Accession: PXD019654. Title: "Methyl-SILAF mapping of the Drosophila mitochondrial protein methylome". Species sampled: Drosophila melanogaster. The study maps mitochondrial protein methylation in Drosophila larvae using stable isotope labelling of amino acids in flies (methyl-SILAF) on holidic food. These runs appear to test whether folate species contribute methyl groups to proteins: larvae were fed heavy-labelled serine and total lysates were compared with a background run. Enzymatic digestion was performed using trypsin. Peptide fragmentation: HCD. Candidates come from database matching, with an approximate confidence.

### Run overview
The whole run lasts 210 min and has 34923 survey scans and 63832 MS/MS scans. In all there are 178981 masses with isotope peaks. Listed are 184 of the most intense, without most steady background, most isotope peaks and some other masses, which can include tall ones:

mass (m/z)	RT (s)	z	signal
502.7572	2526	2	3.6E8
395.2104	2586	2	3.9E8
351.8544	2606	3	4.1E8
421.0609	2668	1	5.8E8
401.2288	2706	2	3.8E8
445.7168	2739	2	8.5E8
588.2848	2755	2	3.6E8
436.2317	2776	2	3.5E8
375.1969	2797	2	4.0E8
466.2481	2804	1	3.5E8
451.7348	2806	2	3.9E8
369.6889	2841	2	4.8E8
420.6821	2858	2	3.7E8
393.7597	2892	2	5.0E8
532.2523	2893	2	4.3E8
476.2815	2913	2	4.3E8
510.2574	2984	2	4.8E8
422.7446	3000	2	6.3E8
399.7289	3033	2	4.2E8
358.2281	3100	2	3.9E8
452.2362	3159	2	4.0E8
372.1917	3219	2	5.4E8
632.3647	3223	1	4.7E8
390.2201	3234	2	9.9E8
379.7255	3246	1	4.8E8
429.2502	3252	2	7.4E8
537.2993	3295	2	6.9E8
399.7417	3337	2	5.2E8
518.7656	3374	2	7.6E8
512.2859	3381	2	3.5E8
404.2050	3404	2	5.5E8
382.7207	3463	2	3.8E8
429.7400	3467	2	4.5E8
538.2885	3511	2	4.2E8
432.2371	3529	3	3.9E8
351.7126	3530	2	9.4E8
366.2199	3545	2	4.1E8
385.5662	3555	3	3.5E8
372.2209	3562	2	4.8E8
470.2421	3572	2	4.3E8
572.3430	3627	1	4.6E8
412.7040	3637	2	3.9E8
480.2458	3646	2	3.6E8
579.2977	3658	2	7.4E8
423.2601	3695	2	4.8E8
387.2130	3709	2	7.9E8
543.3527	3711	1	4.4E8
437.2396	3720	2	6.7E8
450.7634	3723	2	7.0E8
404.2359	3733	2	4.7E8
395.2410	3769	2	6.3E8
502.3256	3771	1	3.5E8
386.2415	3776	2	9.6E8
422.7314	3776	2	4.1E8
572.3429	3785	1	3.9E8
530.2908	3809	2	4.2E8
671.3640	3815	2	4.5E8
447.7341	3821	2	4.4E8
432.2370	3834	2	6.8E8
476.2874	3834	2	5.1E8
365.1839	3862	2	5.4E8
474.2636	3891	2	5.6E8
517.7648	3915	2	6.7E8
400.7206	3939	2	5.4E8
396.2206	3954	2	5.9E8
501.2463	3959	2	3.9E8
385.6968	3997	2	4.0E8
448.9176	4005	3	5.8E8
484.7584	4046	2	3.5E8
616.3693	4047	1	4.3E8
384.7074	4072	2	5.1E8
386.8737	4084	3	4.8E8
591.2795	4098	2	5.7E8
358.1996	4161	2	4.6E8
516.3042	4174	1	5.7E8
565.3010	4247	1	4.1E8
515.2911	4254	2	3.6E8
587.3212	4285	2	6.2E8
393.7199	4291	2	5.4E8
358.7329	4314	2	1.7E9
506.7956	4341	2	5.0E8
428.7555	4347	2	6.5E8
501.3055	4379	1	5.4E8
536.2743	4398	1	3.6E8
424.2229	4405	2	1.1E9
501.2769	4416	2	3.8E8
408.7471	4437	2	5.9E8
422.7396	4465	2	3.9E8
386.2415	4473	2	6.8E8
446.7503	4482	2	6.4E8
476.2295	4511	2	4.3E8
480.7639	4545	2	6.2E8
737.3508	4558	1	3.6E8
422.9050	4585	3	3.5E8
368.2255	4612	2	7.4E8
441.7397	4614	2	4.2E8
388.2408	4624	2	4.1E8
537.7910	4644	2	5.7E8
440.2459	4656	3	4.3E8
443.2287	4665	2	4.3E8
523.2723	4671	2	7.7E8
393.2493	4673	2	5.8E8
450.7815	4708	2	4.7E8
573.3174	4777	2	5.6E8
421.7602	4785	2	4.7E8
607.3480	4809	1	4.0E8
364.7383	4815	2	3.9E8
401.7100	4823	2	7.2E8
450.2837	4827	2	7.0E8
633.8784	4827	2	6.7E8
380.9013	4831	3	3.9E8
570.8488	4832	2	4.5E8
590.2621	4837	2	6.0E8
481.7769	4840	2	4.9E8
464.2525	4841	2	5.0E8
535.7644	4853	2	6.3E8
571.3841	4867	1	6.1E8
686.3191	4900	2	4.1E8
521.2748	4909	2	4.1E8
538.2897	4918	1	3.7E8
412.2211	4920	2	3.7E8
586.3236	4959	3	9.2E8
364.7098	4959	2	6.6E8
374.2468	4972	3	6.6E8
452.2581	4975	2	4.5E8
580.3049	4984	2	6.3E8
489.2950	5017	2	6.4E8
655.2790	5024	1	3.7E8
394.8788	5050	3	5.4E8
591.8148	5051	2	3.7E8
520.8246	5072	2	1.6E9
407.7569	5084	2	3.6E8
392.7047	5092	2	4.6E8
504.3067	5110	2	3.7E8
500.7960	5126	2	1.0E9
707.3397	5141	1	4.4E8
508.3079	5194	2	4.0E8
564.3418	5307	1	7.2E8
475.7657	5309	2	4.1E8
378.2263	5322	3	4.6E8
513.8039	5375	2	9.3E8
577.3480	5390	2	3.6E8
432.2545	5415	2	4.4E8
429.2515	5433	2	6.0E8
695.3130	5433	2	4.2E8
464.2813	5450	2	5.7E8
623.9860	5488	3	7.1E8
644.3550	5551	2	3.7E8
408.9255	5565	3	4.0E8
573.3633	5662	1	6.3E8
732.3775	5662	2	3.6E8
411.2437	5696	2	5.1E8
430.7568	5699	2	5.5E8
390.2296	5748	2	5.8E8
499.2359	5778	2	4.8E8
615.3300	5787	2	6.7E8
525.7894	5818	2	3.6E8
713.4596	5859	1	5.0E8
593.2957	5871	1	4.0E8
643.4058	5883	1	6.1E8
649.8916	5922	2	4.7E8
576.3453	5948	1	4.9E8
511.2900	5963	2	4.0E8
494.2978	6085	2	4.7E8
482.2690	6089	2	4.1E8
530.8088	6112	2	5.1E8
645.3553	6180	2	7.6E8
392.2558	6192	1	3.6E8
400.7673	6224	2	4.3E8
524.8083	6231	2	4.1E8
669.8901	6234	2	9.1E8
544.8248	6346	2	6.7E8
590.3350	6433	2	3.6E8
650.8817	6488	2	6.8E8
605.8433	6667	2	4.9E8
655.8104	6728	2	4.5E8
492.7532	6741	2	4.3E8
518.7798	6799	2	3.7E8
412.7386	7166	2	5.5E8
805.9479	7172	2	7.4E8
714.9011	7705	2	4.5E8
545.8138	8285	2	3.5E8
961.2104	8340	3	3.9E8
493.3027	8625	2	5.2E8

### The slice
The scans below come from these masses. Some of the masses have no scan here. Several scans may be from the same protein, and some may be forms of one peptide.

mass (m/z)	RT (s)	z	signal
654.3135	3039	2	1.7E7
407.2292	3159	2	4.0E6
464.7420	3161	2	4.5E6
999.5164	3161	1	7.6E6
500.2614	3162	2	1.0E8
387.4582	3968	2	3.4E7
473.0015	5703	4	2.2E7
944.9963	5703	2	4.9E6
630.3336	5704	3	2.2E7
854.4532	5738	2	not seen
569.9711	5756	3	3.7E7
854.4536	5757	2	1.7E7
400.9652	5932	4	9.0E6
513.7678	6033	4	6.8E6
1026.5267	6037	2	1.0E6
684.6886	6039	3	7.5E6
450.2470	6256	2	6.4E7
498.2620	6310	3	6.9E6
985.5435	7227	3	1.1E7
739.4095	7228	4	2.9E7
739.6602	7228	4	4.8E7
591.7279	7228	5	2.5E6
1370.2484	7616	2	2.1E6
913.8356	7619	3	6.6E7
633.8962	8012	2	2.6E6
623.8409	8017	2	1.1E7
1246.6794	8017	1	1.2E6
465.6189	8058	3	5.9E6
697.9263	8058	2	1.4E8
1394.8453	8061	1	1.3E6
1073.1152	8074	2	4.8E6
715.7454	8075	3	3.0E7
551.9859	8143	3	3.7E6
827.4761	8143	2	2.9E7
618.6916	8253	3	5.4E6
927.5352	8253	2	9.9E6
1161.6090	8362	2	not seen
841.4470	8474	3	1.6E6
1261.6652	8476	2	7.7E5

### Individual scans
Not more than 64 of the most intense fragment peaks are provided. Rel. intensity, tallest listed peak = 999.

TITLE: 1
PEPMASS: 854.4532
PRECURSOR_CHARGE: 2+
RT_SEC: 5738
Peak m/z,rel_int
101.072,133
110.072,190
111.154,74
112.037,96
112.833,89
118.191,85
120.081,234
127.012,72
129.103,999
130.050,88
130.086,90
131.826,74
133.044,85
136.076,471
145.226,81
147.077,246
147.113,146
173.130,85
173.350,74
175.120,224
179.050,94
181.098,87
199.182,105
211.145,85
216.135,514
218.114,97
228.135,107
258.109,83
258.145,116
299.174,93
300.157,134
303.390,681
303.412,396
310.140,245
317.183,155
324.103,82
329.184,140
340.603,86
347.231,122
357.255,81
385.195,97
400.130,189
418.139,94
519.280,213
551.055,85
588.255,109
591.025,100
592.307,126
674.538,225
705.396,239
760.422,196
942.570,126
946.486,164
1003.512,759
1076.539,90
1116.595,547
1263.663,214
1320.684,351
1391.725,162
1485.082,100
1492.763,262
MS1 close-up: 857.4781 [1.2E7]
Putative peptide: SKTAGFIGADQLGDSLK, confident
Source protein: Malate dehydrogenase, mitochondrial (Mdh2, Q9VEB1)
Peak annotations: 101.072 (immonium Q); 120.081 (immonium F); 129.103 (y1-H2O+); 130.086 (y1-NH3+); 147.113 (y1+); 216.135 (b2+); 299.174 (b3-H2O+); 300.157 (b3-NH3+); 317.183 (b3+); 347.231 (y3+); 519.280 (y5+); 592.307 (b6+); 705.396 (b7+); 760.422 (y7+); 946.486 (y9+); 1003.512 (y10+); 1076.539 (b11+); 1116.595 (y11+); 1263.663 (y12+); 1320.684 (y13+); 1391.725 (y14+); 1492.763 (y15+)

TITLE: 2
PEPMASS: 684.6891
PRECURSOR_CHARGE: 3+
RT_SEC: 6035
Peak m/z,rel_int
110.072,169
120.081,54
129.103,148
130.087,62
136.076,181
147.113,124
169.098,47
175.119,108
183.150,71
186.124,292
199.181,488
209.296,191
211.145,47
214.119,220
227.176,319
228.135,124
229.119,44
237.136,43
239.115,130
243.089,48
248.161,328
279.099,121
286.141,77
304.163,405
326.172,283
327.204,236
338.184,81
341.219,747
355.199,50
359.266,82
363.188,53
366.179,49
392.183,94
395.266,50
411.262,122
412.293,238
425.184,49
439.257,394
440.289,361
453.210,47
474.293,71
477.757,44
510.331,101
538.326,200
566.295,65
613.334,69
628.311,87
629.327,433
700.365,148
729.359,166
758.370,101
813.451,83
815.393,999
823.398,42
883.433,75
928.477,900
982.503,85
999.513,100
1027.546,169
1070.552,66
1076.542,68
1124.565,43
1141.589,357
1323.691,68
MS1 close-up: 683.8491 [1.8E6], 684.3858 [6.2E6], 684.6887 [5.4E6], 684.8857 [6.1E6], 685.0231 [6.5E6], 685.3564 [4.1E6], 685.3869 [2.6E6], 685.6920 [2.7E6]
Putative peptide: YDIVHTPGVAADLSHIDTK, confident
Source protein: Malate dehydrogenase, mitochondrial (Mdh2, Q9VEB1)
Peak annotations: 110.072 (immonium H); 129.103 (y1-H2O+); 130.087 (y1-NH3+); 136.076 (immonium Y); 147.113 (y1+); 228.135 (internal GVA); 248.161 (y2+); 279.099 (b2+); 338.184 (internal VHT); 355.199 (internal TPGV); 363.188 (y3+); 366.179 (internal HID); 392.183 (b3+); 453.210 (internal DLSH); 613.334 (y5+); 628.311 (b5+); 700.365 (y6+); 729.359 (b6+); 813.451 (y7+); 883.433 (b8+); 928.477 (y8+); 982.503 (b9+); 999.513 (y9+); 1070.552 (y10+); 1323.691 (y13+)

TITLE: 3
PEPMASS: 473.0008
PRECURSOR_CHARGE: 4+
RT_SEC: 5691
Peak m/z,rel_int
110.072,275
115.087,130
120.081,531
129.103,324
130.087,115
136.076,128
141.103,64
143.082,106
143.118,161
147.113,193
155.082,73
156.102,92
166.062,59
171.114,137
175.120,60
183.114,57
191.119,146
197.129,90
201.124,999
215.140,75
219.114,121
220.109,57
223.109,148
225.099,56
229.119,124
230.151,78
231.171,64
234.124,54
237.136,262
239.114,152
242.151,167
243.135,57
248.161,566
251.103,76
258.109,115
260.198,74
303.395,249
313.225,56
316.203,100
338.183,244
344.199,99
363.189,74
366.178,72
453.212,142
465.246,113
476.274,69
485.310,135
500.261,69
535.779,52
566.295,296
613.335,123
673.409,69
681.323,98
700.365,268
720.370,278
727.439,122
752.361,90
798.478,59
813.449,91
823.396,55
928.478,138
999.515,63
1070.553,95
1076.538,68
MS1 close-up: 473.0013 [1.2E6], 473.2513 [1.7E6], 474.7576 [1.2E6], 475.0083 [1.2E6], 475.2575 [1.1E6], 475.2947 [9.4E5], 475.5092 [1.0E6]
Compared with scan 2, this peptide measures about 163.07 Da lighter. Recurring here: scan 2's y2+, y3+, y5+, y6+, y7+, y8+, y9+ and y10+. Shifted by that mass: scan 2's b5+ to 465.246 (b4+ here), b6+ to 566.295 (b5+ here), b8+ to 720.370 (b7+ here).
Putative peptide: DIVHTPGVAADLSHIDTK, confident
Source protein: Malate dehydrogenase, mitochondrial (Mdh2, Q9VEB1)
Peak annotations: 110.072 (immonium H); 115.087 (internal AA-CO); 129.103 (y1-H2O+); 130.087 (y1-NH3+); 143.082 (internal AA); 143.118 (internal VA-CO); 147.113 (y1+); 155.082 (internal PG); 171.114 (internal VA); 201.124 (a2+); 225.099 (internal SH); 229.119 (b2+); 230.151 (y2-H2O+); 234.124 (y6+++); 237.136 (internal VH); 239.114 (internal HT); 242.151 (internal VAA); 248.161 (y2+); 258.109 (internal AAD); 338.183 (internal VHT); 363.189 (y3+); 366.178 (internal HID); 453.212 (internal DLSH); 465.246 (b4+); 476.274 (y4+); 500.261 (y9++); 535.779 (y10++); 566.295 (b5+); 613.335 (y5+); 700.365 (y6+); 720.370 (b7+); 813.449 (y7+); 928.478 (y8+); 999.515 (y9+); 1070.553 (y10+); 1076.538 (b11+)

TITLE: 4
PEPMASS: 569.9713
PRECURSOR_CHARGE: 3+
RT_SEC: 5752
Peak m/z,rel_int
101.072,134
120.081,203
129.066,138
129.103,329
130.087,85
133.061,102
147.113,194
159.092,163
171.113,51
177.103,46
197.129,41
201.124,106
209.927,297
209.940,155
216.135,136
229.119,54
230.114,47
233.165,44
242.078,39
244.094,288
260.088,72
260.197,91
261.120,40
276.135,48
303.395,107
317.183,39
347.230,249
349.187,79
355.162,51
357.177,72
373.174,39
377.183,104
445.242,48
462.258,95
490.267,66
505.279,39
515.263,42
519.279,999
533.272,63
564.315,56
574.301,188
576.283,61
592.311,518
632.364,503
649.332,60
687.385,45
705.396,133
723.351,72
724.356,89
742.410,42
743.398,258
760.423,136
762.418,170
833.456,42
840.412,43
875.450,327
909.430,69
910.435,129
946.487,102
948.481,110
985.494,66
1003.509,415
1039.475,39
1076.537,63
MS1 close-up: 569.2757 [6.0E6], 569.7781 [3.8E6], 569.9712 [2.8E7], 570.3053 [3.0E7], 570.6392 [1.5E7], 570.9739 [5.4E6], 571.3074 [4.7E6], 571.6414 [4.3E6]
Same neutral mass as scan 1, at another charge and at about the same time. Shared peaks include that scan's b7+, b11+, y1+, y3+, y5+, y7+, y9+ and y10+.
Putative peptide: SKTAGFIGADQLGDSLK, confident
Source protein: Malate dehydrogenase, mitochondrial (Mdh2, Q9VEB1)
Peak annotations: 101.072 (immonium Q); 120.081 (immonium F); 129.066 (internal AG); 129.103 (y1-H2O+); 130.087 (y1-NH3+); 147.113 (y1+); 171.113 (internal IG); 201.124 (internal SL); 216.135 (b2+); 230.114 (internal TAG); 242.078 (internal GDS-H2O); 244.094 (internal DQ); 260.088 (internal GDS); 260.197 (y2+); 276.135 (internal AGF); 317.183 (b3+); 347.230 (y3+); 357.177 (internal DQL); 373.174 (internal LGDS); 377.183 (internal TAGF); 445.242 (b5+); 462.258 (y4+); 519.279 (y5+); 564.315 (a6+); 574.301 (b6-H2O+); 592.311 (b6+); 632.364 (y6+); 687.385 (b7-H2O+); 705.396 (b7+); 742.410 (y7-H2O+); 743.398 (y7-NH3+); 760.423 (y7+); 762.418 (b8+); 833.456 (b9+); 875.450 (y8+); 946.487 (y9+); 948.481 (b10+); 985.494 (y10-H2O+); 1003.509 (y10+); 1076.537 (b11+)

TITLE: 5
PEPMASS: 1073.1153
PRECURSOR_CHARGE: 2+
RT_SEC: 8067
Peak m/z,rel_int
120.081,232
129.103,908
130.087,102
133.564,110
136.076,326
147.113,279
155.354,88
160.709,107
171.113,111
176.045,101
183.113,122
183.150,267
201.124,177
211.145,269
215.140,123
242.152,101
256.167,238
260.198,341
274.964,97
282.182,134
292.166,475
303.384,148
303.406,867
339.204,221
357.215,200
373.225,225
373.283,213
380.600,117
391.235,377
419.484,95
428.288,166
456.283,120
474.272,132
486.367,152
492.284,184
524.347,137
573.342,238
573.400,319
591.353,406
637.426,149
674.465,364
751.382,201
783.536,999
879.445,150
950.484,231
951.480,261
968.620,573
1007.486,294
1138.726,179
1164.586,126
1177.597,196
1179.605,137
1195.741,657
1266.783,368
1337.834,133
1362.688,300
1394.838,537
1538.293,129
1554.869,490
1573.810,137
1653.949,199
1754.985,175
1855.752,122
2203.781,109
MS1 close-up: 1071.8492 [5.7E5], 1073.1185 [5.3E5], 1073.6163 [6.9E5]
Putative peptide: YKVTVC(cam)GAAGGIGQPLSLLLK, confident
Source protein: Malate dehydrogenase, mitochondrial (Mdh2, Q9VEB1)
Peak annotations: 129.103 (y1-H2O+); 130.087 (y1-NH3+); 136.076 (immonium Y); 147.113 (y1+); 171.113 (internal GI); 183.113 (internal VT-H2O); 183.150 (internal PL-CO); 201.124 (internal VT); 211.145 (internal PL); 260.198 (y2+); 292.166 (b2+); 339.204 (internal QPL); 373.225 (b3-H2O+); 373.283 (y3+); 391.235 (b3+); 428.288 (internal KVTV); 474.272 (b4-H2O+); 486.367 (y4+); 492.284 (b4+); 524.347 (internal PLSLL); 573.342 (b5-H2O+); 573.400 (y5+); 591.353 (b5+); 637.426 (internal PLSLLL); 751.382 (b6+); 783.536 (y7+); 879.445 (b8+); 950.484 (b9+); 951.480 (b9+ isotope); 968.620 (y9+); 1138.726 (y11+); 1177.597 (b12+); 1195.741 (y12+); 1266.783 (y13+); 1337.834 (y14+); 1362.688 (b14+); 1394.838 (y15+); 1554.869 (y16+); 1653.949 (y17+); 1754.985 (y18+)

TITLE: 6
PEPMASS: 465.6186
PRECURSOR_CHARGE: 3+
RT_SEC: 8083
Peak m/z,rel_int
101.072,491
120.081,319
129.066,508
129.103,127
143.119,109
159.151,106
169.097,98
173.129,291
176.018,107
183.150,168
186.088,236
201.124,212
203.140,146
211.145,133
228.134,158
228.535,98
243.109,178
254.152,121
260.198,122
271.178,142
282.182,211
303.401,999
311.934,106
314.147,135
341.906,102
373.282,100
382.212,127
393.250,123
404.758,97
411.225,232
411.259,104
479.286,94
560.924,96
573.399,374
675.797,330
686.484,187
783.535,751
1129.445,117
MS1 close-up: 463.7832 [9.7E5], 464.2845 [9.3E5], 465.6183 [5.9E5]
Against scan 5, the neutral mass is about 750.38 Da lighter. Shared peaks include scan 5's y2+, y3+, y5+ and y7+. Moved by the same mass: that scan's b8+ to 129.066 (b2+ here).
Putative peptide: GAAGGIGQPLSLLLK, confident
Source protein: Malate dehydrogenase, mitochondrial (Mdh2, Q9VEB1)
Peak annotations: 101.072 (a2+); 129.066 (b2+); 129.103 (y1-H2O+); 186.088 (internal AGG); 228.134 (internal GGI); 260.198 (y2+); 314.147 (b5+); 373.282 (y3+); 411.259 (internal PLSL); 573.399 (y5+); 686.484 (y6+); 783.535 (y7+)

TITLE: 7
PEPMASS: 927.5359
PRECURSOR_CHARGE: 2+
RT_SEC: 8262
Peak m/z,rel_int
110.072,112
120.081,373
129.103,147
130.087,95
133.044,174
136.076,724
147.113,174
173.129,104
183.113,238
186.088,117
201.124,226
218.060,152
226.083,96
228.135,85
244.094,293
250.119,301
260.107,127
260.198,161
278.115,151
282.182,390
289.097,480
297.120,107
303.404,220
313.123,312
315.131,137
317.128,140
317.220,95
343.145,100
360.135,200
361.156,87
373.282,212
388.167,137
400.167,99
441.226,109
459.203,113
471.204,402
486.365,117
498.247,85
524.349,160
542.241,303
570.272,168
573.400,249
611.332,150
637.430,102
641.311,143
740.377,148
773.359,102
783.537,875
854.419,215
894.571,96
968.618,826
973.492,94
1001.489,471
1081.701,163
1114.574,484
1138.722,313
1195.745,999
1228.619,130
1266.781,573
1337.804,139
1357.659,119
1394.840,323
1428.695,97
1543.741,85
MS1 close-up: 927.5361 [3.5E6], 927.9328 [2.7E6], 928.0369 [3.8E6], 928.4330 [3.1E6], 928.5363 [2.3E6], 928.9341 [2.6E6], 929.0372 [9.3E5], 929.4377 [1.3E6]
Against scan 5, the neutral mass is about 291.16 Da lighter. The peaks in common include that scan's y4+, y5+, y7+, y9+, y11+, y12+, y13+ and y15+. Shifted by that mass: scan 5's b4+ to 201.124 (b2+ here).
Putative peptide: VTVC(cam)GAAGGIGQPLSLLLK, confident
Source protein: Malate dehydrogenase, mitochondrial (Mdh2, Q9VEB1)
Peak annotations: 129.103 (y1-H2O+); 130.087 (y1-NH3+); 133.044 (immonium C(cam)); 147.113 (y1+); 173.129 (a2+); 183.113 (b2-H2O+); 186.088 (internal GQ); 201.124 (b2+); 218.060 (internal C(cam)G); 228.135 (internal GGI); 260.107 (internal VC(cam)); 260.198 (y2+); 282.182 (b3-H2O+); 289.097 (internal C(cam)GA); 317.128 (internal VC(cam)G); 343.145 (internal TVC(cam)-H2O); 360.135 (internal C(cam)GAA); 361.156 (internal TVC(cam)); 373.282 (y3+); 388.167 (internal VC(cam)GA); 486.365 (y4+); 524.349 (internal PLSLL); 570.272 (b6-H2O+); 573.400 (y5+); 637.430 (internal PLSLLL); 641.311 (b7-H2O+); 773.359 (b9+); 783.537 (y7+); 894.571 (y8-NH3+); 968.618 (y9+); 1081.701 (y10+); 1138.722 (y11+); 1195.745 (y12+); 1266.781 (y13+); 1394.840 (y15+)

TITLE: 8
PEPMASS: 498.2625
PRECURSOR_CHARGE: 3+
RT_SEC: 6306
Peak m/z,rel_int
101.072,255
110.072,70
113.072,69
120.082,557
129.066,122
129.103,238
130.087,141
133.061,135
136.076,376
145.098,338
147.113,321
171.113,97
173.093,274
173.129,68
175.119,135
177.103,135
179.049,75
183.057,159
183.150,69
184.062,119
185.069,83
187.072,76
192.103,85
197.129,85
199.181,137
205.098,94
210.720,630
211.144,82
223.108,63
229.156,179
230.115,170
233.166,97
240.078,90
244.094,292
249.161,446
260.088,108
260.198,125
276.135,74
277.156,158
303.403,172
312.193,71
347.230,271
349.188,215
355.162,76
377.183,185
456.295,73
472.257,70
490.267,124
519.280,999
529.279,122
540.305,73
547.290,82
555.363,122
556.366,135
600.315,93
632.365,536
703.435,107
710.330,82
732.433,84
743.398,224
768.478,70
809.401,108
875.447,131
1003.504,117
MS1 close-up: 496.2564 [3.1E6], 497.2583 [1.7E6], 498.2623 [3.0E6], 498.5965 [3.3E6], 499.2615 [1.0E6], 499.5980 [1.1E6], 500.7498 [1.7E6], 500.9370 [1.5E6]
Compared with scan 1, this peptide measures about 215.13 Da lighter. Recurring here: that scan's y1+, y3+, y5+ and y10+. Moved by the same mass: that scan's b6+ to 377.183 (b4+ here), b7+ to 490.267 (b5+ here).
Putative peptide: TAGFIGADQLGDSLK, confident
Source protein: Malate dehydrogenase, mitochondrial (Mdh2, Q9VEB1)
Peak annotations: 101.072 (immonium Q); 120.082 (immonium F); 129.066 (internal AG); 129.103 (y1-H2O+); 130.087 (y1-NH3+); 145.098 (a2+); 147.113 (y1+); 171.113 (internal IG); 173.093 (b2+); 177.103 (internal GF-CO); 187.072 (internal AD); 205.098 (internal GF); 230.115 (b3+); 244.094 (internal DQ); 260.088 (internal GDS); 260.198 (y2+); 276.135 (internal AGF); 347.230 (y3+); 349.188 (a4+); 377.183 (b4+); 472.257 (b5-H2O+); 490.267 (b5+); 519.280 (y5+); 529.279 (b6-H2O+); 547.290 (b6+); 600.315 (b7-H2O+); 632.365 (y6+); 743.398 (y7-NH3+); 875.447 (y8+); 1003.504 (y10+)

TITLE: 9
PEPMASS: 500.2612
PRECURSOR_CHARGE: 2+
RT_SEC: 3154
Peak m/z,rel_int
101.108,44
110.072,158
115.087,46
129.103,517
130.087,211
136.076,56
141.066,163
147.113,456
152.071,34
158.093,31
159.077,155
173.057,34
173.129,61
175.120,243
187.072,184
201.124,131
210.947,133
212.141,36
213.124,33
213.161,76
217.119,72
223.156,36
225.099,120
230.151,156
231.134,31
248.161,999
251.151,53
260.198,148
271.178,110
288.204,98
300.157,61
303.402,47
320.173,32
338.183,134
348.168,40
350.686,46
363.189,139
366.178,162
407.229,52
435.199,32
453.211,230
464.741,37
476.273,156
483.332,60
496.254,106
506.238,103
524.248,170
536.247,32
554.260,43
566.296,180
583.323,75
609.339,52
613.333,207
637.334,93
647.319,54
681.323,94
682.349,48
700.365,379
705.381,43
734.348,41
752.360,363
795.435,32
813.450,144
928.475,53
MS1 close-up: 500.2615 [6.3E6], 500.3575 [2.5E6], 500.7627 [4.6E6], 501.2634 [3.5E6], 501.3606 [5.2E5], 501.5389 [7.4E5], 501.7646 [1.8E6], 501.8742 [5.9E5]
Against scan 3, this peptide measures about 889.47 Da lighter. Shared peaks include that scan's y1+, y2+, y3+, y4+, y5+, y6+, y7+ and y8+. Moved by the same mass: scan 3's b11+ to 187.072 (b2+ here).
Putative peptide: ADLSHIDTK, confident
Source protein: Malate dehydrogenase, mitochondrial (Mdh2, Q9VEB1)
Peak annotations: 101.108 (immonium K); 110.072 (immonium H); 129.103 (y1-H2O+); 130.087 (y1-NH3+); 147.113 (y1+); 159.077 (a2+); 173.129 (internal LS-CO); 187.072 (b2+); 201.124 (internal LS); 223.156 (internal HI-CO); 225.099 (internal SH); 230.151 (y2-H2O+); 231.134 (y2-NH3+); 248.161 (y2+); 251.151 (internal HI); 300.157 (b3+); 320.173 (internal LSH-H2O); 338.183 (internal LSH); 350.686 (y6++); 363.189 (y3+); 366.178 (internal HID); 407.229 (y7++); 453.211 (internal DLSH); 464.741 (y8++); 476.273 (y4+); 496.254 (a5+); 506.238 (b5-H2O+); 524.248 (b5+); 609.339 (a6+); 613.333 (y5+); 637.334 (b6+); 682.349 (y6-H2O+); 700.365 (y6+); 734.348 (b7-H2O+); 752.360 (b7+); 795.435 (y7-H2O+); 813.450 (y7+); 928.475 (y8+)

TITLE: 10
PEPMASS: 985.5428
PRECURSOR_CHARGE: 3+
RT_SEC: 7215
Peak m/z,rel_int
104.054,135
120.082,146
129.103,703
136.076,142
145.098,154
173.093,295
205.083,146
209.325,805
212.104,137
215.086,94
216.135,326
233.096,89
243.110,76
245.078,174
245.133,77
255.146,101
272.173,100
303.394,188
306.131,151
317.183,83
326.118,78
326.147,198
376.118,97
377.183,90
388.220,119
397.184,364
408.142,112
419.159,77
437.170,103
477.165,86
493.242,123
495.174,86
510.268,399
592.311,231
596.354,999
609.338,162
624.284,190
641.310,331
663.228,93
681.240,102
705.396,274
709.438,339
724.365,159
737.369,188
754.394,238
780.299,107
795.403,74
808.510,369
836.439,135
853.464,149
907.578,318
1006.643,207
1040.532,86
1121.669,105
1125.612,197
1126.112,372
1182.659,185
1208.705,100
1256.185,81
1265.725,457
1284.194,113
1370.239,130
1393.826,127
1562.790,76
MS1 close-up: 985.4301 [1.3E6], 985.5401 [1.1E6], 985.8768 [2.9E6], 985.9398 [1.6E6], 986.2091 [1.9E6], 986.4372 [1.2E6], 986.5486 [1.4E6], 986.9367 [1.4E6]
Relative to scan 4, the neutral mass is about 1246.71 Da heavier. Shared peaks include that scan's b2+, b3+, b6+ and b7+. Shifted by that mass: scan 4's y1+ to 1393.826 (y14+ here).
Putative peptide: SKTAGFIGADQLGDSLKGSDVVVIPAGVPR, confident
Source protein: Malate dehydrogenase, mitochondrial (Mdh2, Q9VEB1)
Peak annotations: 120.082 (immonium F); 216.135 (b2+); 255.146 (y2-NH3+); 272.173 (y2+); 317.183 (b3+); 377.183 (internal TAGF); 388.220 (b4+); 592.311 (b6+); 596.354 (y6+); 705.396 (b7+); 709.438 (y7+); 808.510 (y8+); 836.439 (b17-H2O++); 907.578 (y9+); 1006.643 (y10+); 1121.669 (y11+); 1125.612 (y23++); 1126.112 (y23++ isotope); 1208.705 (y12+); 1265.725 (y13+); 1284.194 (y26++); 1370.239 (y28++); 1393.826 (y14+)

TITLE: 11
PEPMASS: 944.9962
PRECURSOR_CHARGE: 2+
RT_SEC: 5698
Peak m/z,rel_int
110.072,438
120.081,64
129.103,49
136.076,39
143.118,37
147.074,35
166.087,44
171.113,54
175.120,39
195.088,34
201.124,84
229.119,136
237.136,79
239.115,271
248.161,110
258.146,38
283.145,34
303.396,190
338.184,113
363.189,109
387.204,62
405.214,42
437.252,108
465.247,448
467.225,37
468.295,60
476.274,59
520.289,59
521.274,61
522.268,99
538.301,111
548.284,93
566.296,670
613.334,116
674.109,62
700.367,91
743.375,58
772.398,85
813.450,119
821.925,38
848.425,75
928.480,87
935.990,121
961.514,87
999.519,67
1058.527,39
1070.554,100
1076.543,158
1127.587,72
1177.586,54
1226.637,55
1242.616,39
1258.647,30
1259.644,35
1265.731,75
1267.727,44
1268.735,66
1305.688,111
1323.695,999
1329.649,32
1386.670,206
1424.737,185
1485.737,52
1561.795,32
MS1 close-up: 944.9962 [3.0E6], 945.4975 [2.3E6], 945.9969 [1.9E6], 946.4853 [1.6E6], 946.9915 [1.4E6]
Same neutral mass as scan 3, in a different charge state and at about the same time. Recurring here: scan 3's y3+, y4+, y5+, y6+, y7+, y8+, y9+ and y10+.
Putative peptide: DIVHTPGVAADLSHIDTK, confident
Source protein: Malate dehydrogenase, mitochondrial (Mdh2, Q9VEB1)
Peak annotations: 110.072 (immonium H); 129.103 (y1-H2O+); 143.118 (internal VA-CO); 171.113 (internal VA); 201.124 (a2+); 229.119 (b2+); 237.136 (internal VH); 239.115 (internal HT); 248.161 (y2+); 338.184 (internal VHT); 363.189 (y3+); 437.252 (a4+); 465.247 (b4+); 467.225 (internal HIDT); 476.274 (y4+); 538.301 (a5+); 548.284 (b5-H2O+); 566.296 (b5+); 613.334 (y5+); 700.367 (y6+); 772.398 (y15-H2O++); 813.450 (y7+); 928.480 (y8+); 935.990 (precursor-H2O++); 961.514 (b10+); 999.519 (y9+); 1058.527 (b11-H2O+); 1070.554 (y10+); 1076.543 (b11+); 1226.637 (y12+); 1258.647 (b13-H2O+); 1259.644 (b13-H2O+ isotope); 1305.688 (y13-H2O+); 1323.695 (y13+); 1424.737 (y14+); 1561.795 (y15+)

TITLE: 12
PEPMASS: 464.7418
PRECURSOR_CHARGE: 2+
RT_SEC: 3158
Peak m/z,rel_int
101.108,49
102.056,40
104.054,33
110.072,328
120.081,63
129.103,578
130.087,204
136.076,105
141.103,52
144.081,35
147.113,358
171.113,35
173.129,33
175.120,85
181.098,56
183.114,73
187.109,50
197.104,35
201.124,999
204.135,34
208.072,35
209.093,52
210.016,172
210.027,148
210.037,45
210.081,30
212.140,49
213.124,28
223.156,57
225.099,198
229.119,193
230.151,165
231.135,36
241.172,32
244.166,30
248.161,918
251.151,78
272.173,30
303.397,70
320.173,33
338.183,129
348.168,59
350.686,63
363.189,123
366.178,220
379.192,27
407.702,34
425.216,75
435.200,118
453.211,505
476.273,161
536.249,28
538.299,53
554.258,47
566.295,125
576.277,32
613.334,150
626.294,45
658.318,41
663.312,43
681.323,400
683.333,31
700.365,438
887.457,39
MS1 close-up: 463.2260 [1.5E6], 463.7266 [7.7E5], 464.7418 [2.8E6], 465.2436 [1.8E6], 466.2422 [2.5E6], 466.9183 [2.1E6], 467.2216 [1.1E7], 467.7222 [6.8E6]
Against scan 9, the neutral mass is about 71.04 Da lighter. The two peak together, so the shorter may have broken off the longer in the ion source. Shared peaks include scan 9's y1+, y2+, y3+, y4+, y5+, y6+ and y6++. Shifted by that mass: that scan's b3+ to 229.119 (b2+ here), b5+ to 453.211 (b4+ here), b6+ to 566.295 (b5+ here), b7+ to 681.323 (b6+ here).
Putative peptide: DLSHIDTK, confident
Source protein: Malate dehydrogenase, mitochondrial (Mdh2, Q9VEB1)
Peak annotations: 101.108 (immonium K); 110.072 (immonium H); 129.103 (y1-H2O+); 130.087 (y1-NH3+); 147.113 (y1+); 197.104 (internal SH-CO); 201.124 (a2+); 223.156 (internal HI-CO); 225.099 (internal SH); 229.119 (b2+); 230.151 (y2-H2O+); 231.135 (y2-NH3+); 248.161 (y2+); 251.151 (internal HI); 320.173 (internal LSH-H2O); 338.183 (internal LSH); 350.686 (y6++); 363.189 (y3+); 366.178 (internal HID); 425.216 (a4+); 435.200 (b4-H2O+); 453.211 (b4+); 476.273 (y4+); 538.299 (a5+); 566.295 (b5+); 613.334 (y5+); 663.312 (b6-H2O+); 681.323 (b6+); 683.333 (y6-NH3+); 700.365 (y6+)

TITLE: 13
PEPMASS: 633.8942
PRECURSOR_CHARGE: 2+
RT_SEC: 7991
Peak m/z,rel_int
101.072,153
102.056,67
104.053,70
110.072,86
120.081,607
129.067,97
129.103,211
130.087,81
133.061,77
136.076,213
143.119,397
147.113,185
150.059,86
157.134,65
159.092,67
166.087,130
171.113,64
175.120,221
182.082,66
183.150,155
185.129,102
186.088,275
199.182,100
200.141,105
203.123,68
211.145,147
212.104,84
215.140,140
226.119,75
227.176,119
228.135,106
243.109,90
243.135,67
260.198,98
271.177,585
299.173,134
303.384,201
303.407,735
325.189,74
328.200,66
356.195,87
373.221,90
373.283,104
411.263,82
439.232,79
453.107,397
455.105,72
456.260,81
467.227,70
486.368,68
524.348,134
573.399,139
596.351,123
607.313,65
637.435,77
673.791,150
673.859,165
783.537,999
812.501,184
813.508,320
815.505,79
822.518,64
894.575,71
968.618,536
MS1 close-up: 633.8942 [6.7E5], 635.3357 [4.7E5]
Compared with scan 6, this peptide measures about 128.06 Da lighter. Recurring here: that scan's y2+, y3+, y5+ and y7+. Shifted by that mass: that scan's b5+ to 186.088 (b3+ here).
Putative peptide: AGGIGQPLSLLLK, confident
Source protein: Malate dehydrogenase, mitochondrial (Mdh2, Q9VEB1)
Peak annotations: 101.072 (a2+); 129.067 (b2+); 129.103 (y1-H2O+); 130.087 (y1-NH3+); 147.113 (y1+); 186.088 (b3+); 228.135 (internal GGI); 260.198 (y2+); 271.177 (a4+); 299.173 (b4+); 328.200 (a5+); 356.195 (b5+); 373.283 (y3+); 411.263 (internal PLSL); 467.227 (b6-NH3+); 486.368 (y4+); 524.348 (internal PLSLL); 573.399 (y5+); 637.435 (internal PLSLLL); 783.537 (y7+); 894.575 (y8-NH3+); 968.618 (y9+)

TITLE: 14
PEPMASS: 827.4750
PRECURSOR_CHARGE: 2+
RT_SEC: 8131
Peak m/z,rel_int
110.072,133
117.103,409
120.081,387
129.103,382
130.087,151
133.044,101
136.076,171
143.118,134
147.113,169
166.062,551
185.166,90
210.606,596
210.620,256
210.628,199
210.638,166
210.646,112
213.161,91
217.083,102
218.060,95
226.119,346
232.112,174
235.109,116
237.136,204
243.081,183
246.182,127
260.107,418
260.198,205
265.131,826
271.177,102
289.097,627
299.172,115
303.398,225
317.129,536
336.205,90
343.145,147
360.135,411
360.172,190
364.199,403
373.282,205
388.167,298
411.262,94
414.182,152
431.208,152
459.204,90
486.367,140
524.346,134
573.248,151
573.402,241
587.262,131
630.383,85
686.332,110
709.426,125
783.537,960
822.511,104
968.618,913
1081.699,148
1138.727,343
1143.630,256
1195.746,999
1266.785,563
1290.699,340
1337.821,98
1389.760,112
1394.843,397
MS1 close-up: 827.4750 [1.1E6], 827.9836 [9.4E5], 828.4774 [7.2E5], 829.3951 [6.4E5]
Against scan 7, the neutral mass is about 200.12 Da lighter. Recurring here: scan 7's y5+, y7+, y9+, y10+, y11+, y12+, y13+ and y15+. Moved by the same mass: scan 7's b9+ to 573.248 (b7+ here).
Putative peptide: VC(cam)GAAGGIGQPLSLLLK, confident
Source protein: Malate dehydrogenase, mitochondrial (Mdh2, Q9VEB1)
Peak annotations: 129.103 (y1-H2O+); 130.087 (y1-NH3+); 133.044 (immonium C(cam)); 147.113 (y1+); 218.060 (internal C(cam)G); 226.119 (internal QP); 232.112 (a2+); 260.107 (b2+); 260.198 (y2+); 289.097 (internal C(cam)GA); 299.172 (internal IGQ); 317.129 (b3+); 360.135 (internal C(cam)GAA); 360.172 (a4+); 373.282 (y3+); 388.167 (b4+); 411.262 (internal PLSL); 431.208 (a5+); 459.204 (b5+); 486.367 (y4+); 524.346 (internal PLSLL); 573.248 (b7+); 573.402 (y5+); 686.332 (b8+); 783.537 (y7+); 968.618 (y9+); 1081.699 (y10+); 1138.727 (y11+); 1195.746 (y12+); 1266.785 (y13+); 1337.821 (y14+); 1394.843 (y15+)

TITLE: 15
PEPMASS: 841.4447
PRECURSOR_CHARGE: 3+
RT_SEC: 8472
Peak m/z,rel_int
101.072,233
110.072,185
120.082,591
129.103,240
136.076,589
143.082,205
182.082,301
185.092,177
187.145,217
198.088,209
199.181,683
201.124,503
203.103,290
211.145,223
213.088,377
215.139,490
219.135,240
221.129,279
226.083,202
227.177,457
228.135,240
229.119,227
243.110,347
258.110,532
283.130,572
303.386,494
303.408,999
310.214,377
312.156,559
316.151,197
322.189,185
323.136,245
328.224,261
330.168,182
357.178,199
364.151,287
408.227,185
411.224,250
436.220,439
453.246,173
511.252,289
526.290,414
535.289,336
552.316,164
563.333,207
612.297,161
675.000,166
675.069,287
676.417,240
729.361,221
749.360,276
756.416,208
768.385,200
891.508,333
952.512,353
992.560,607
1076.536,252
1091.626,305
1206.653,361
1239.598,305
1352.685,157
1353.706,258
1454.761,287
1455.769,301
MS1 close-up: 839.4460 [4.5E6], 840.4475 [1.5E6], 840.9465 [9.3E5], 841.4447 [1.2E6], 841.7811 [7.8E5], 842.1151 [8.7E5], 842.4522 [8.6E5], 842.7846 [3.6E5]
Putative peptide: QNPLVTDLALYDIVHTPGVAADLS, probable
Source protein: Malate dehydrogenase, mitochondrial (Mdh2, Q9VEB1)
Peak annotations: 101.072 (a1+); 110.072 (immonium H); 136.076 (immonium Y); 201.124 (y2-H2O+); 219.135 (y2+); 226.083 (b2-NH3+); 228.135 (internal GVA); 243.110 (b2+); 258.110 (internal AAD); 310.214 (internal PLV); 312.156 (internal TDL-H2O); 316.151 (y3-H2O+); 323.136 (b3-NH3+); 330.168 (internal TDL); 357.178 (internal VAAD); 436.220 (b4-NH3+); 453.246 (b4+); 511.252 (internal PGVAAD); 526.290 (internal PLVTD); 535.289 (b5-NH3+); 552.316 (b5+); 729.361 (y14++); 768.385 (b7+); 952.512 (b9+)

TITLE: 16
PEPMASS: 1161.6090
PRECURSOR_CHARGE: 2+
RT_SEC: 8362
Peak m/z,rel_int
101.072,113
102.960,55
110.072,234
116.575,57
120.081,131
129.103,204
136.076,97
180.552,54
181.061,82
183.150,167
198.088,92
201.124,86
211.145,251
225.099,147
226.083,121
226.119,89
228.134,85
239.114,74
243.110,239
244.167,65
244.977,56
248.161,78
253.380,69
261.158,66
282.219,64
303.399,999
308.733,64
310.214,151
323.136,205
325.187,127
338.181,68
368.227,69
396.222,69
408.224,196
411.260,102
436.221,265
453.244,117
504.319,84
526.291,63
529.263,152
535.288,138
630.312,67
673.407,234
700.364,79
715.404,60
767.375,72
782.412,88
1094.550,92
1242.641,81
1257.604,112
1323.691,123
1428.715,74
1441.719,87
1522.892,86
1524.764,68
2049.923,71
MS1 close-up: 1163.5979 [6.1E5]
Putative peptide: QNPLVTDLALYDIVHTPGVAAD, probable
Source protein: Malate dehydrogenase, mitochondrial (Mdh2, Q9VEB1)
Peak annotations: 101.072 (a1+); 110.072 (immonium H); 136.076 (immonium Y); 225.099 (b2-H2O+); 226.083 (b2-NH3+); 228.134 (internal GVA); 243.110 (b2+); 310.214 (internal PLV); 323.136 (b3-NH3+); 325.187 (internal NPL); 338.181 (internal VHT); 396.222 (internal PGVAA); 411.260 (internal PLVT); 436.221 (b4-NH3+); 453.244 (b4+); 526.291 (internal PLVTD); 529.263 (y6+); 535.288 (b5-NH3+); 630.312 (y7+); 767.375 (y8+); 1094.550 (y11+); 1257.604 (y12+); 1441.719 (y14+)

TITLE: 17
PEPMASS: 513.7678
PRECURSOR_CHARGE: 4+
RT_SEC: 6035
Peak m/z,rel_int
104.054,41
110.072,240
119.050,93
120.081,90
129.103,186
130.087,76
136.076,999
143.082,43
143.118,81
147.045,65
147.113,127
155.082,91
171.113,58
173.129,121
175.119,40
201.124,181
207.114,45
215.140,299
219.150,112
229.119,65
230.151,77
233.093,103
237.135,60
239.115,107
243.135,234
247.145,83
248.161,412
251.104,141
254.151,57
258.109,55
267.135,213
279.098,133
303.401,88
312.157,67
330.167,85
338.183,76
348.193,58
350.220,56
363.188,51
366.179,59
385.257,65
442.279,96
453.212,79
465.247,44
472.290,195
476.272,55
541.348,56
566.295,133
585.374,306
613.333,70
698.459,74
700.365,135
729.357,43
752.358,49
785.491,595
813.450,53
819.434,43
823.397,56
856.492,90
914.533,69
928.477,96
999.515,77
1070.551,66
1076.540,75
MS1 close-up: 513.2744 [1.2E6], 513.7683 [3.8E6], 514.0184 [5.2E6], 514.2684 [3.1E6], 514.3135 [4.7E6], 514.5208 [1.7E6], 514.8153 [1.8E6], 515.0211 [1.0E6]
Same neutral mass as scan 2, in a different charge state and at about the same time. Recurring here: scan 2's y2+, y3+, y5+, y6+, y7+, y8+, y9+ and y10+.
Putative peptide: YDIVHTPGVAADLSHIDTK, confident
Source protein: Malate dehydrogenase, mitochondrial (Mdh2, Q9VEB1)
Peak annotations: 110.072 (immonium H); 129.103 (y1-H2O+); 130.087 (y1-NH3+); 136.076 (immonium Y); 147.113 (y1+); 230.151 (y2-H2O+); 248.161 (y2+); 251.104 (a2+); 254.151 (internal PGV); 258.109 (internal AAD); 279.098 (b2+); 312.157 (internal IDT-H2O); 330.167 (internal IDT); 338.183 (internal VHT); 350.220 (internal IVH); 363.188 (y3+); 366.179 (internal HID); 453.212 (internal DLSH); 465.247 (internal DIVH); 476.272 (y4+); 613.333 (y5+); 700.365 (y6+); 729.357 (b6+); 813.450 (y7+); 928.477 (y8+); 999.515 (y9+); 1070.551 (y10+)

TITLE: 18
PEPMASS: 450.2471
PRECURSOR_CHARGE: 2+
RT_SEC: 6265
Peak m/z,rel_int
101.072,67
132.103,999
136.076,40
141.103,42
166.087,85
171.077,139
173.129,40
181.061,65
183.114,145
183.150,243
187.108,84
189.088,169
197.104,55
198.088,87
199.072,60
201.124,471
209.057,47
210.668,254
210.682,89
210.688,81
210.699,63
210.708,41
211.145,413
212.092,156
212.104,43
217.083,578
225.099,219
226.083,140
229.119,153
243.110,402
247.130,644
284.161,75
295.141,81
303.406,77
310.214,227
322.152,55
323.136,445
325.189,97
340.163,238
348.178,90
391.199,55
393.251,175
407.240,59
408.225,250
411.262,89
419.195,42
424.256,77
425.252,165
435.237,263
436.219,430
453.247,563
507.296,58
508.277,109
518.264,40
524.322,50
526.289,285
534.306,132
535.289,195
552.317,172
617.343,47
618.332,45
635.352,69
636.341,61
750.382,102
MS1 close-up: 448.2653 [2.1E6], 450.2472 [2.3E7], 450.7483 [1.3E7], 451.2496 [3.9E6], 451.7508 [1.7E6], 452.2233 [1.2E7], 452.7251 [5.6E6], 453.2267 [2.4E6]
Against scan 15, the neutral mass is about 1622.83 Da lighter. The peaks in common include scan 15's b2+, b4+ and b5+.
Putative peptide: QNPLVTDL, confident
Source protein: Malate dehydrogenase, mitochondrial (Mdh2, Q9VEB1)
Peak annotations: 101.072 (a1+); 132.103 (y1+); 173.129 (internal VT-CO); 183.114 (internal VT-H2O); 183.150 (internal PL-CO); 189.088 (internal TD-CO); 199.072 (internal TD-H2O); 201.124 (internal VT); 211.145 (internal PL); 212.104 (internal NP); 217.083 (internal TD); 225.099 (b2-H2O+); 226.083 (b2-NH3+); 229.119 (y2-H2O+); 243.110 (b2+); 247.130 (y2+); 310.214 (internal PLV); 322.152 (b3-H2O+); 323.136 (b3-NH3+); 325.189 (internal NPL); 340.163 (b3+); 348.178 (y3+); 411.262 (internal PLVT); 424.256 (internal NPLV); 425.252 (a4+); 435.237 (b4-H2O+); 436.219 (b4-NH3+); 453.247 (b4+); 524.322 (a5+); 526.289 (internal PLVTD); 534.306 (b5-H2O+); 535.289 (b5-NH3+); 552.317 (b5+); 635.352 (b6-H2O+); 636.341 (b6-NH3+); 750.382 (b7-H2O+)

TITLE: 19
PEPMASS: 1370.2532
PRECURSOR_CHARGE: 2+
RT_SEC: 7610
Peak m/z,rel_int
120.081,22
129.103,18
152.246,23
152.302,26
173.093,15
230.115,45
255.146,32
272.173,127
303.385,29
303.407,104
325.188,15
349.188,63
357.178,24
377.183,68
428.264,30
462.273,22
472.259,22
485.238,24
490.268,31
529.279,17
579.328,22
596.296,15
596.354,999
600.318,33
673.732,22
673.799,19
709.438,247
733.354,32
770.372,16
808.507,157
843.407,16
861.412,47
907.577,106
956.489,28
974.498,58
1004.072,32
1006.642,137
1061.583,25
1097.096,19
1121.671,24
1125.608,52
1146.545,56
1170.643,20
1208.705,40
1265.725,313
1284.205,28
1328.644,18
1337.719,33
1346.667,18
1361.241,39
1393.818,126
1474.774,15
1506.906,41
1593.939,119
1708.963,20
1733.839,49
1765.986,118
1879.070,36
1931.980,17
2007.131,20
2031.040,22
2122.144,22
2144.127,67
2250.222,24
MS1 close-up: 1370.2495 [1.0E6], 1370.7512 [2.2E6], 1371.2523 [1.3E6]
Against scan 10, this peptide measures about 215.11 Da lighter. Shared peaks include that scan's y9+, y10+, y11+, y12+, y13+, y14+, y23++ and y26++.
Putative peptide: TAGFIGADQLGDSLKGSDVVVIPAGVPR, probable
Source protein: Malate dehydrogenase, mitochondrial (Mdh2, Q9VEB1)
Peak annotations: 120.081 (immonium F); 173.093 (b2+); 230.115 (b3+); 255.146 (y2-NH3+); 272.173 (y2+); 325.188 (internal PAGV); 349.188 (a4+); 357.178 (internal DQL); 377.183 (b4+); 428.264 (y4+); 462.273 (a5+); 472.259 (b5-H2O+); 490.268 (b5+); 529.279 (b6-H2O+); 579.328 (y6-NH3+); 596.354 (y6+); 600.318 (b7-H2O+); 709.438 (y7+); 733.354 (b8+); 808.507 (y8+); 843.407 (b9-H2O+); 861.412 (b9+); 907.577 (y9+); 956.489 (b10-H2O+); 974.498 (b10+); 1004.072 (y20++); 1006.642 (y10+); 1061.583 (y21++); 1097.096 (y22++); 1121.671 (y11+); 1125.608 (y23++); 1146.545 (b12+); 1208.705 (y12+); 1265.725 (y13+); 1284.205 (y26++); 1328.644 (b14-H2O+); 1346.667 (b14+); 1361.241 (precursor-H2O++); 1393.818 (y14+); 1506.906 (y15+); 1593.939 (y16+); 1708.963 (y17+); 1733.839 (b18+); 1765.986 (y18+); 1879.070 (y19+); 1931.980 (b20+); 2007.131 (y20+); 2031.040 (b21+); 2122.144 (y21+); 2144.127 (b22+); 2250.222 (y23+)

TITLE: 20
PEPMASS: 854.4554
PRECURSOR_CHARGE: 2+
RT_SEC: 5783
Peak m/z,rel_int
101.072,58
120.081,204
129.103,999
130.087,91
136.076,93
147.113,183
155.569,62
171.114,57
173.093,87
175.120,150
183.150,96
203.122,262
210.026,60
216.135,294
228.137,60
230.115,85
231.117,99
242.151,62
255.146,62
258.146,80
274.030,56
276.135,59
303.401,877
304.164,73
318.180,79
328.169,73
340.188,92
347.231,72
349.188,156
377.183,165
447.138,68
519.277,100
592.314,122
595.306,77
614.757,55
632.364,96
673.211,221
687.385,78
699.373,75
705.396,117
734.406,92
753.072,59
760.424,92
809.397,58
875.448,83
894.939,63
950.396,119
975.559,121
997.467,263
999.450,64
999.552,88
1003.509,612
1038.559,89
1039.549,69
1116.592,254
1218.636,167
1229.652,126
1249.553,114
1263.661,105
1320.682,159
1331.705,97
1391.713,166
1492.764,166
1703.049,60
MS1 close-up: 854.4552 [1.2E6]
Same neutral mass as scan 4, in a different charge state. The peaks in common include scan 4's b7+, y1+, y3+, y5+, y6+, y7+, y8+ and y10+.
Putative peptide: SKTAGFIGADQLGDSLK, confident
Source protein: Malate dehydrogenase, mitochondrial (Mdh2, Q9VEB1)
Peak annotations: 101.072 (immonium Q); 120.081 (immonium F); 129.103 (y1-H2O+); 130.087 (y1-NH3+); 147.113 (y1+); 216.135 (b2+); 230.115 (internal TAG); 242.151 (internal IGA); 276.135 (internal AGF); 318.180 (internal GFI); 347.231 (y3+); 377.183 (internal TAGF); 519.277 (y5+); 592.314 (b6+); 632.364 (y6+); 687.385 (b7-H2O+); 705.396 (b7+); 760.424 (y7+); 875.448 (y8+); 1003.509 (y10+); 1116.592 (y11+); 1263.661 (y12+); 1320.682 (y13+); 1391.713 (y14+); 1492.764 (y15+)

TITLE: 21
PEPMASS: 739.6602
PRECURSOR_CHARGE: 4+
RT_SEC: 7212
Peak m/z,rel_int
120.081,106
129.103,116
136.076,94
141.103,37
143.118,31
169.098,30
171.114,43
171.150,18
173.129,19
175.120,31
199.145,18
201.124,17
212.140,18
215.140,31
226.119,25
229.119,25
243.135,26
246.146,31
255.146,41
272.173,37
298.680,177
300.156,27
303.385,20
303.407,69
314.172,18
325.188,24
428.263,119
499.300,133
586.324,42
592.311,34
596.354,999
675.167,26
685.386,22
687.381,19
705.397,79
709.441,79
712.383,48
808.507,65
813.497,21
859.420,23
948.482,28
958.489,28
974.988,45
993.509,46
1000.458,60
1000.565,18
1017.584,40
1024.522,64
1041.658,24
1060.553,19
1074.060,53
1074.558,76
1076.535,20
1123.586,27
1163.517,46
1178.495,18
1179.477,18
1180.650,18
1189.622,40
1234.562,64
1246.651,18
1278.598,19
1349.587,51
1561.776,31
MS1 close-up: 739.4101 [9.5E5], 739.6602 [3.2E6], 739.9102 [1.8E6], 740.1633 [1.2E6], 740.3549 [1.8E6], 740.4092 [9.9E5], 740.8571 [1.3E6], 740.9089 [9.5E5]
Putative peptide: SKTAGFIGADQLGDSLKGSDVVVIPAGVPR selected as M+1, confident
Source protein: Malate dehydrogenase, mitochondrial (Mdh2, Q9VEB1)
Peak annotations: 120.081 (immonium F); 141.103 (internal PA-CO); 143.118 (internal IG-CO); 169.098 (internal PA); 171.114 (internal IG); 171.150 (internal VV-CO); 173.129 (internal SL-CO); 175.120 (y1+); 199.145 (internal VV); 201.124 (internal SL); 226.119 (internal PAG); 255.146 (y2-NH3+); 272.173 (y2+); 298.680 (y6++); 300.156 (b3-NH3+); 314.172 (internal DVV); 325.188 (internal PAGV); 428.263 (y4+); 499.300 (y5+); 592.311 (b6+); 596.354 (y6+); 687.381 (b7-H2O+); 705.397 (b7+); 709.441 (y7+); 808.507 (y8+); 948.482 (b10+); 974.988 (b20++); 1024.522 (b21++); 1074.060 (b22++); 1074.558 (b22++ isotope); 1076.535 (b11+); 1123.586 (b23++); 1189.622 (b12+); 1246.651 (b13+)

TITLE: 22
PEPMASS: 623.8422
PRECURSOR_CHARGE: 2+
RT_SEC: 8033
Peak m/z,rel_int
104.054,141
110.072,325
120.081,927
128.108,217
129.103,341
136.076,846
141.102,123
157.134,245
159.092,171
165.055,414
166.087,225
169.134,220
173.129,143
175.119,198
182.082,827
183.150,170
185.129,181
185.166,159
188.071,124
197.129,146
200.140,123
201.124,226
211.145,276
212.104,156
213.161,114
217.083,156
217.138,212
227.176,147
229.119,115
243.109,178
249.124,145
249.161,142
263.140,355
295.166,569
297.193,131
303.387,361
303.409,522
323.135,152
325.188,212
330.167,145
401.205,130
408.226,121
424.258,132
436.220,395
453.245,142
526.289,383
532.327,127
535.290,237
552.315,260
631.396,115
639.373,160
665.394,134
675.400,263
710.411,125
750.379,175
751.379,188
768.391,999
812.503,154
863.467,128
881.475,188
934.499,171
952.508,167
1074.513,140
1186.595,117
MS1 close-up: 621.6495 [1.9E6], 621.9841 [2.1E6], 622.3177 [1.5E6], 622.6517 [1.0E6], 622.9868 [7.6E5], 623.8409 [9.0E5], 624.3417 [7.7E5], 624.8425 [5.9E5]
Compared with scan 18, the neutral mass is about 347.19 Da heavier. Shared peaks include that scan's b2+, b4+ and b5+.
Putative peptide: QNPLVTDLALY, confident
Source protein: Malate dehydrogenase, mitochondrial (Mdh2, Q9VEB1)
Peak annotations: 136.076 (immonium Y); 182.082 (y1+); 243.109 (b2+); 295.166 (y2+); 323.135 (b3-NH3+); 325.188 (internal NPL); 330.167 (internal TDL); 401.205 (internal TDLA); 424.258 (internal NPLV); 436.220 (b4-NH3+); 453.245 (b4+); 526.289 (internal PLVTD); 535.290 (b5-NH3+); 552.315 (b5+); 639.373 (internal PLVTDL); 750.379 (b7-H2O+); 768.391 (b7+); 863.467 (b8-H2O+); 881.475 (b8+); 934.499 (b9-H2O+); 952.508 (b9+)

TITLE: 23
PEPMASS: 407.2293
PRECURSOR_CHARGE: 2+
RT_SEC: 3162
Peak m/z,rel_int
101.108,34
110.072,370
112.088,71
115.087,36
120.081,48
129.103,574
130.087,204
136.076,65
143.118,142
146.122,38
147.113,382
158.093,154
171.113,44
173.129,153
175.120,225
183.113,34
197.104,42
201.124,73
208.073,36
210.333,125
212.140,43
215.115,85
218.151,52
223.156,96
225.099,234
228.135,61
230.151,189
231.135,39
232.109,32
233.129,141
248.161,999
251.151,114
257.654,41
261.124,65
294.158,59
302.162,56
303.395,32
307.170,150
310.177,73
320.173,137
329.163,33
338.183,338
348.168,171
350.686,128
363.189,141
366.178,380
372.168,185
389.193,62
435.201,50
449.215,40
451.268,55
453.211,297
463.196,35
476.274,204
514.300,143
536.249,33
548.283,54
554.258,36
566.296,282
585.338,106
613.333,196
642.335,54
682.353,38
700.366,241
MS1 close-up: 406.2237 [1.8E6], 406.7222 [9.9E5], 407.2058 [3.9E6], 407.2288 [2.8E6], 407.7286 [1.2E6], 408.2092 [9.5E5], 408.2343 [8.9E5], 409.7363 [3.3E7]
Relative to scan 12, this peptide measures about 115.02 Da lighter. The peaks in common include that scan's y1+, y2+, y3+, y4+, y5+, y6+ and y6++. Moved by the same mass: that scan's b4+ to 338.183 (b3+ here), b5+ to 451.268 (b4+ here), b6+ to 566.296 (b5+ here).
Putative peptide: LSHIDTK, confident
Source protein: Malate dehydrogenase, mitochondrial (Mdh2, Q9VEB1)
Peak annotations: 101.108 (immonium K); 110.072 (immonium H); 129.103 (y1-H2O+); 130.087 (y1-NH3+); 147.113 (y1+); 173.129 (a2+); 183.113 (b2-H2O+); 197.104 (internal SH-CO); 201.124 (b2+); 223.156 (internal HI-CO); 225.099 (internal SH); 230.151 (y2-H2O+); 231.135 (y2-NH3+); 248.161 (y2+); 251.151 (internal HI); 307.170 (y5++); 320.173 (b3-H2O+); 338.183 (b3+); 350.686 (y6++); 363.189 (y3+); 366.178 (internal HID); 451.268 (b4+); 453.211 (internal SHID); 476.274 (y4+); 548.283 (b5-H2O+); 566.296 (b5+); 613.333 (y5+); 682.353 (y6-H2O+); 700.366 (y6+)

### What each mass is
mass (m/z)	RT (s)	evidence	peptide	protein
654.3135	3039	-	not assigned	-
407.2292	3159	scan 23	LSHIDTK	Mdh2
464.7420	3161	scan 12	DLSHIDTK	Mdh2
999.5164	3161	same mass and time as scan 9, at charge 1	ADLSHIDTK	Mdh2
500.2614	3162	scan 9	ADLSHIDTK	Mdh2
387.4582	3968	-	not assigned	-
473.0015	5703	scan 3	DIVHTPGVAADLSHIDTK	Mdh2
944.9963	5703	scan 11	DIVHTPGVAADLSHIDTK	Mdh2
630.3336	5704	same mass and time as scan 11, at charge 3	DIVHTPGVAADLSHIDTK	Mdh2
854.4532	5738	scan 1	SKTAGFIGADQLGDSLK	Mdh2
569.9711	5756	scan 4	SKTAGFIGADQLGDSLK	Mdh2
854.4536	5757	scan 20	SKTAGFIGADQLGDSLK	Mdh2
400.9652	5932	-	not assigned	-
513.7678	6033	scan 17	YDIVHTPGVAADLSHIDTK	Mdh2
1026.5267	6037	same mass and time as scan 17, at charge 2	YDIVHTPGVAADLSHIDTK	Mdh2
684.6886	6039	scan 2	YDIVHTPGVAADLSHIDTK	Mdh2
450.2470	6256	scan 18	QNPLVTDL	Mdh2
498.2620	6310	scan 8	TAGFIGADQLGDSLK	Mdh2
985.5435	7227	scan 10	SKTAGFIGADQLGDSLKGSDVVVIPAGVPR	Mdh2
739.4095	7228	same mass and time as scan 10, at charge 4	SKTAGFIGADQLGDSLKGSDVVVIPAGVPR	Mdh2
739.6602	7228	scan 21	SKTAGFIGADQLGDSLKGSDVVVIPAGVPR selected as M+1	Mdh2
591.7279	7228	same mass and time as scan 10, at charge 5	SKTAGFIGADQLGDSLKGSDVVVIPAGVPR	Mdh2
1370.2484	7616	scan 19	TAGFIGADQLGDSLKGSDVVVIPAGVPR	Mdh2
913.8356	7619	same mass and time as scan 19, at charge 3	TAGFIGADQLGDSLKGSDVVVIPAGVPR	Mdh2
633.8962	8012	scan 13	AGGIGQPLSLLLK	Mdh2
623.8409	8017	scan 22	QNPLVTDLALY	Mdh2
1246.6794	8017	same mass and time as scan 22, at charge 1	QNPLVTDLALY	Mdh2
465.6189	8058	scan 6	GAAGGIGQPLSLLLK	Mdh2
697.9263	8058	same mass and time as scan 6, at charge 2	GAAGGIGQPLSLLLK	Mdh2
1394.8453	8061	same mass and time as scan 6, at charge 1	GAAGGIGQPLSLLLK	Mdh2
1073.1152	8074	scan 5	YKVTVC(cam)GAAGGIGQPLSLLLK	Mdh2
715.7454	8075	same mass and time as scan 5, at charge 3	YKVTVC(cam)GAAGGIGQPLSLLLK	Mdh2
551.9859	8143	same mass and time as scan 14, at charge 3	VC(cam)GAAGGIGQPLSLLLK	Mdh2
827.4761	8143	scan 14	VC(cam)GAAGGIGQPLSLLLK	Mdh2
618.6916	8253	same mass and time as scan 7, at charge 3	VTVC(cam)GAAGGIGQPLSLLLK	Mdh2
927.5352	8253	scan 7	VTVC(cam)GAAGGIGQPLSLLLK	Mdh2
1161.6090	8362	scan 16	QNPLVTDLALYDIVHTPGVAAD	Mdh2
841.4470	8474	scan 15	QNPLVTDLALYDIVHTPGVAADLS	Mdh2
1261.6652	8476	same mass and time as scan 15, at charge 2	QNPLVTDLALYDIVHTPGVAADLS	Mdh2

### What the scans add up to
- Scans 1, 2, 3, 4, 5, 6, 7, 8, 9, 10, 11, 12, 13, 14, 15, 16, 17, 18, 19, 20, 21, 22 and 23: 18 peptides of Malate dehydrogenase, mitochondrial (Mdh2, Q9VEB1). These scans cover residues 25-104 of its 336 residues.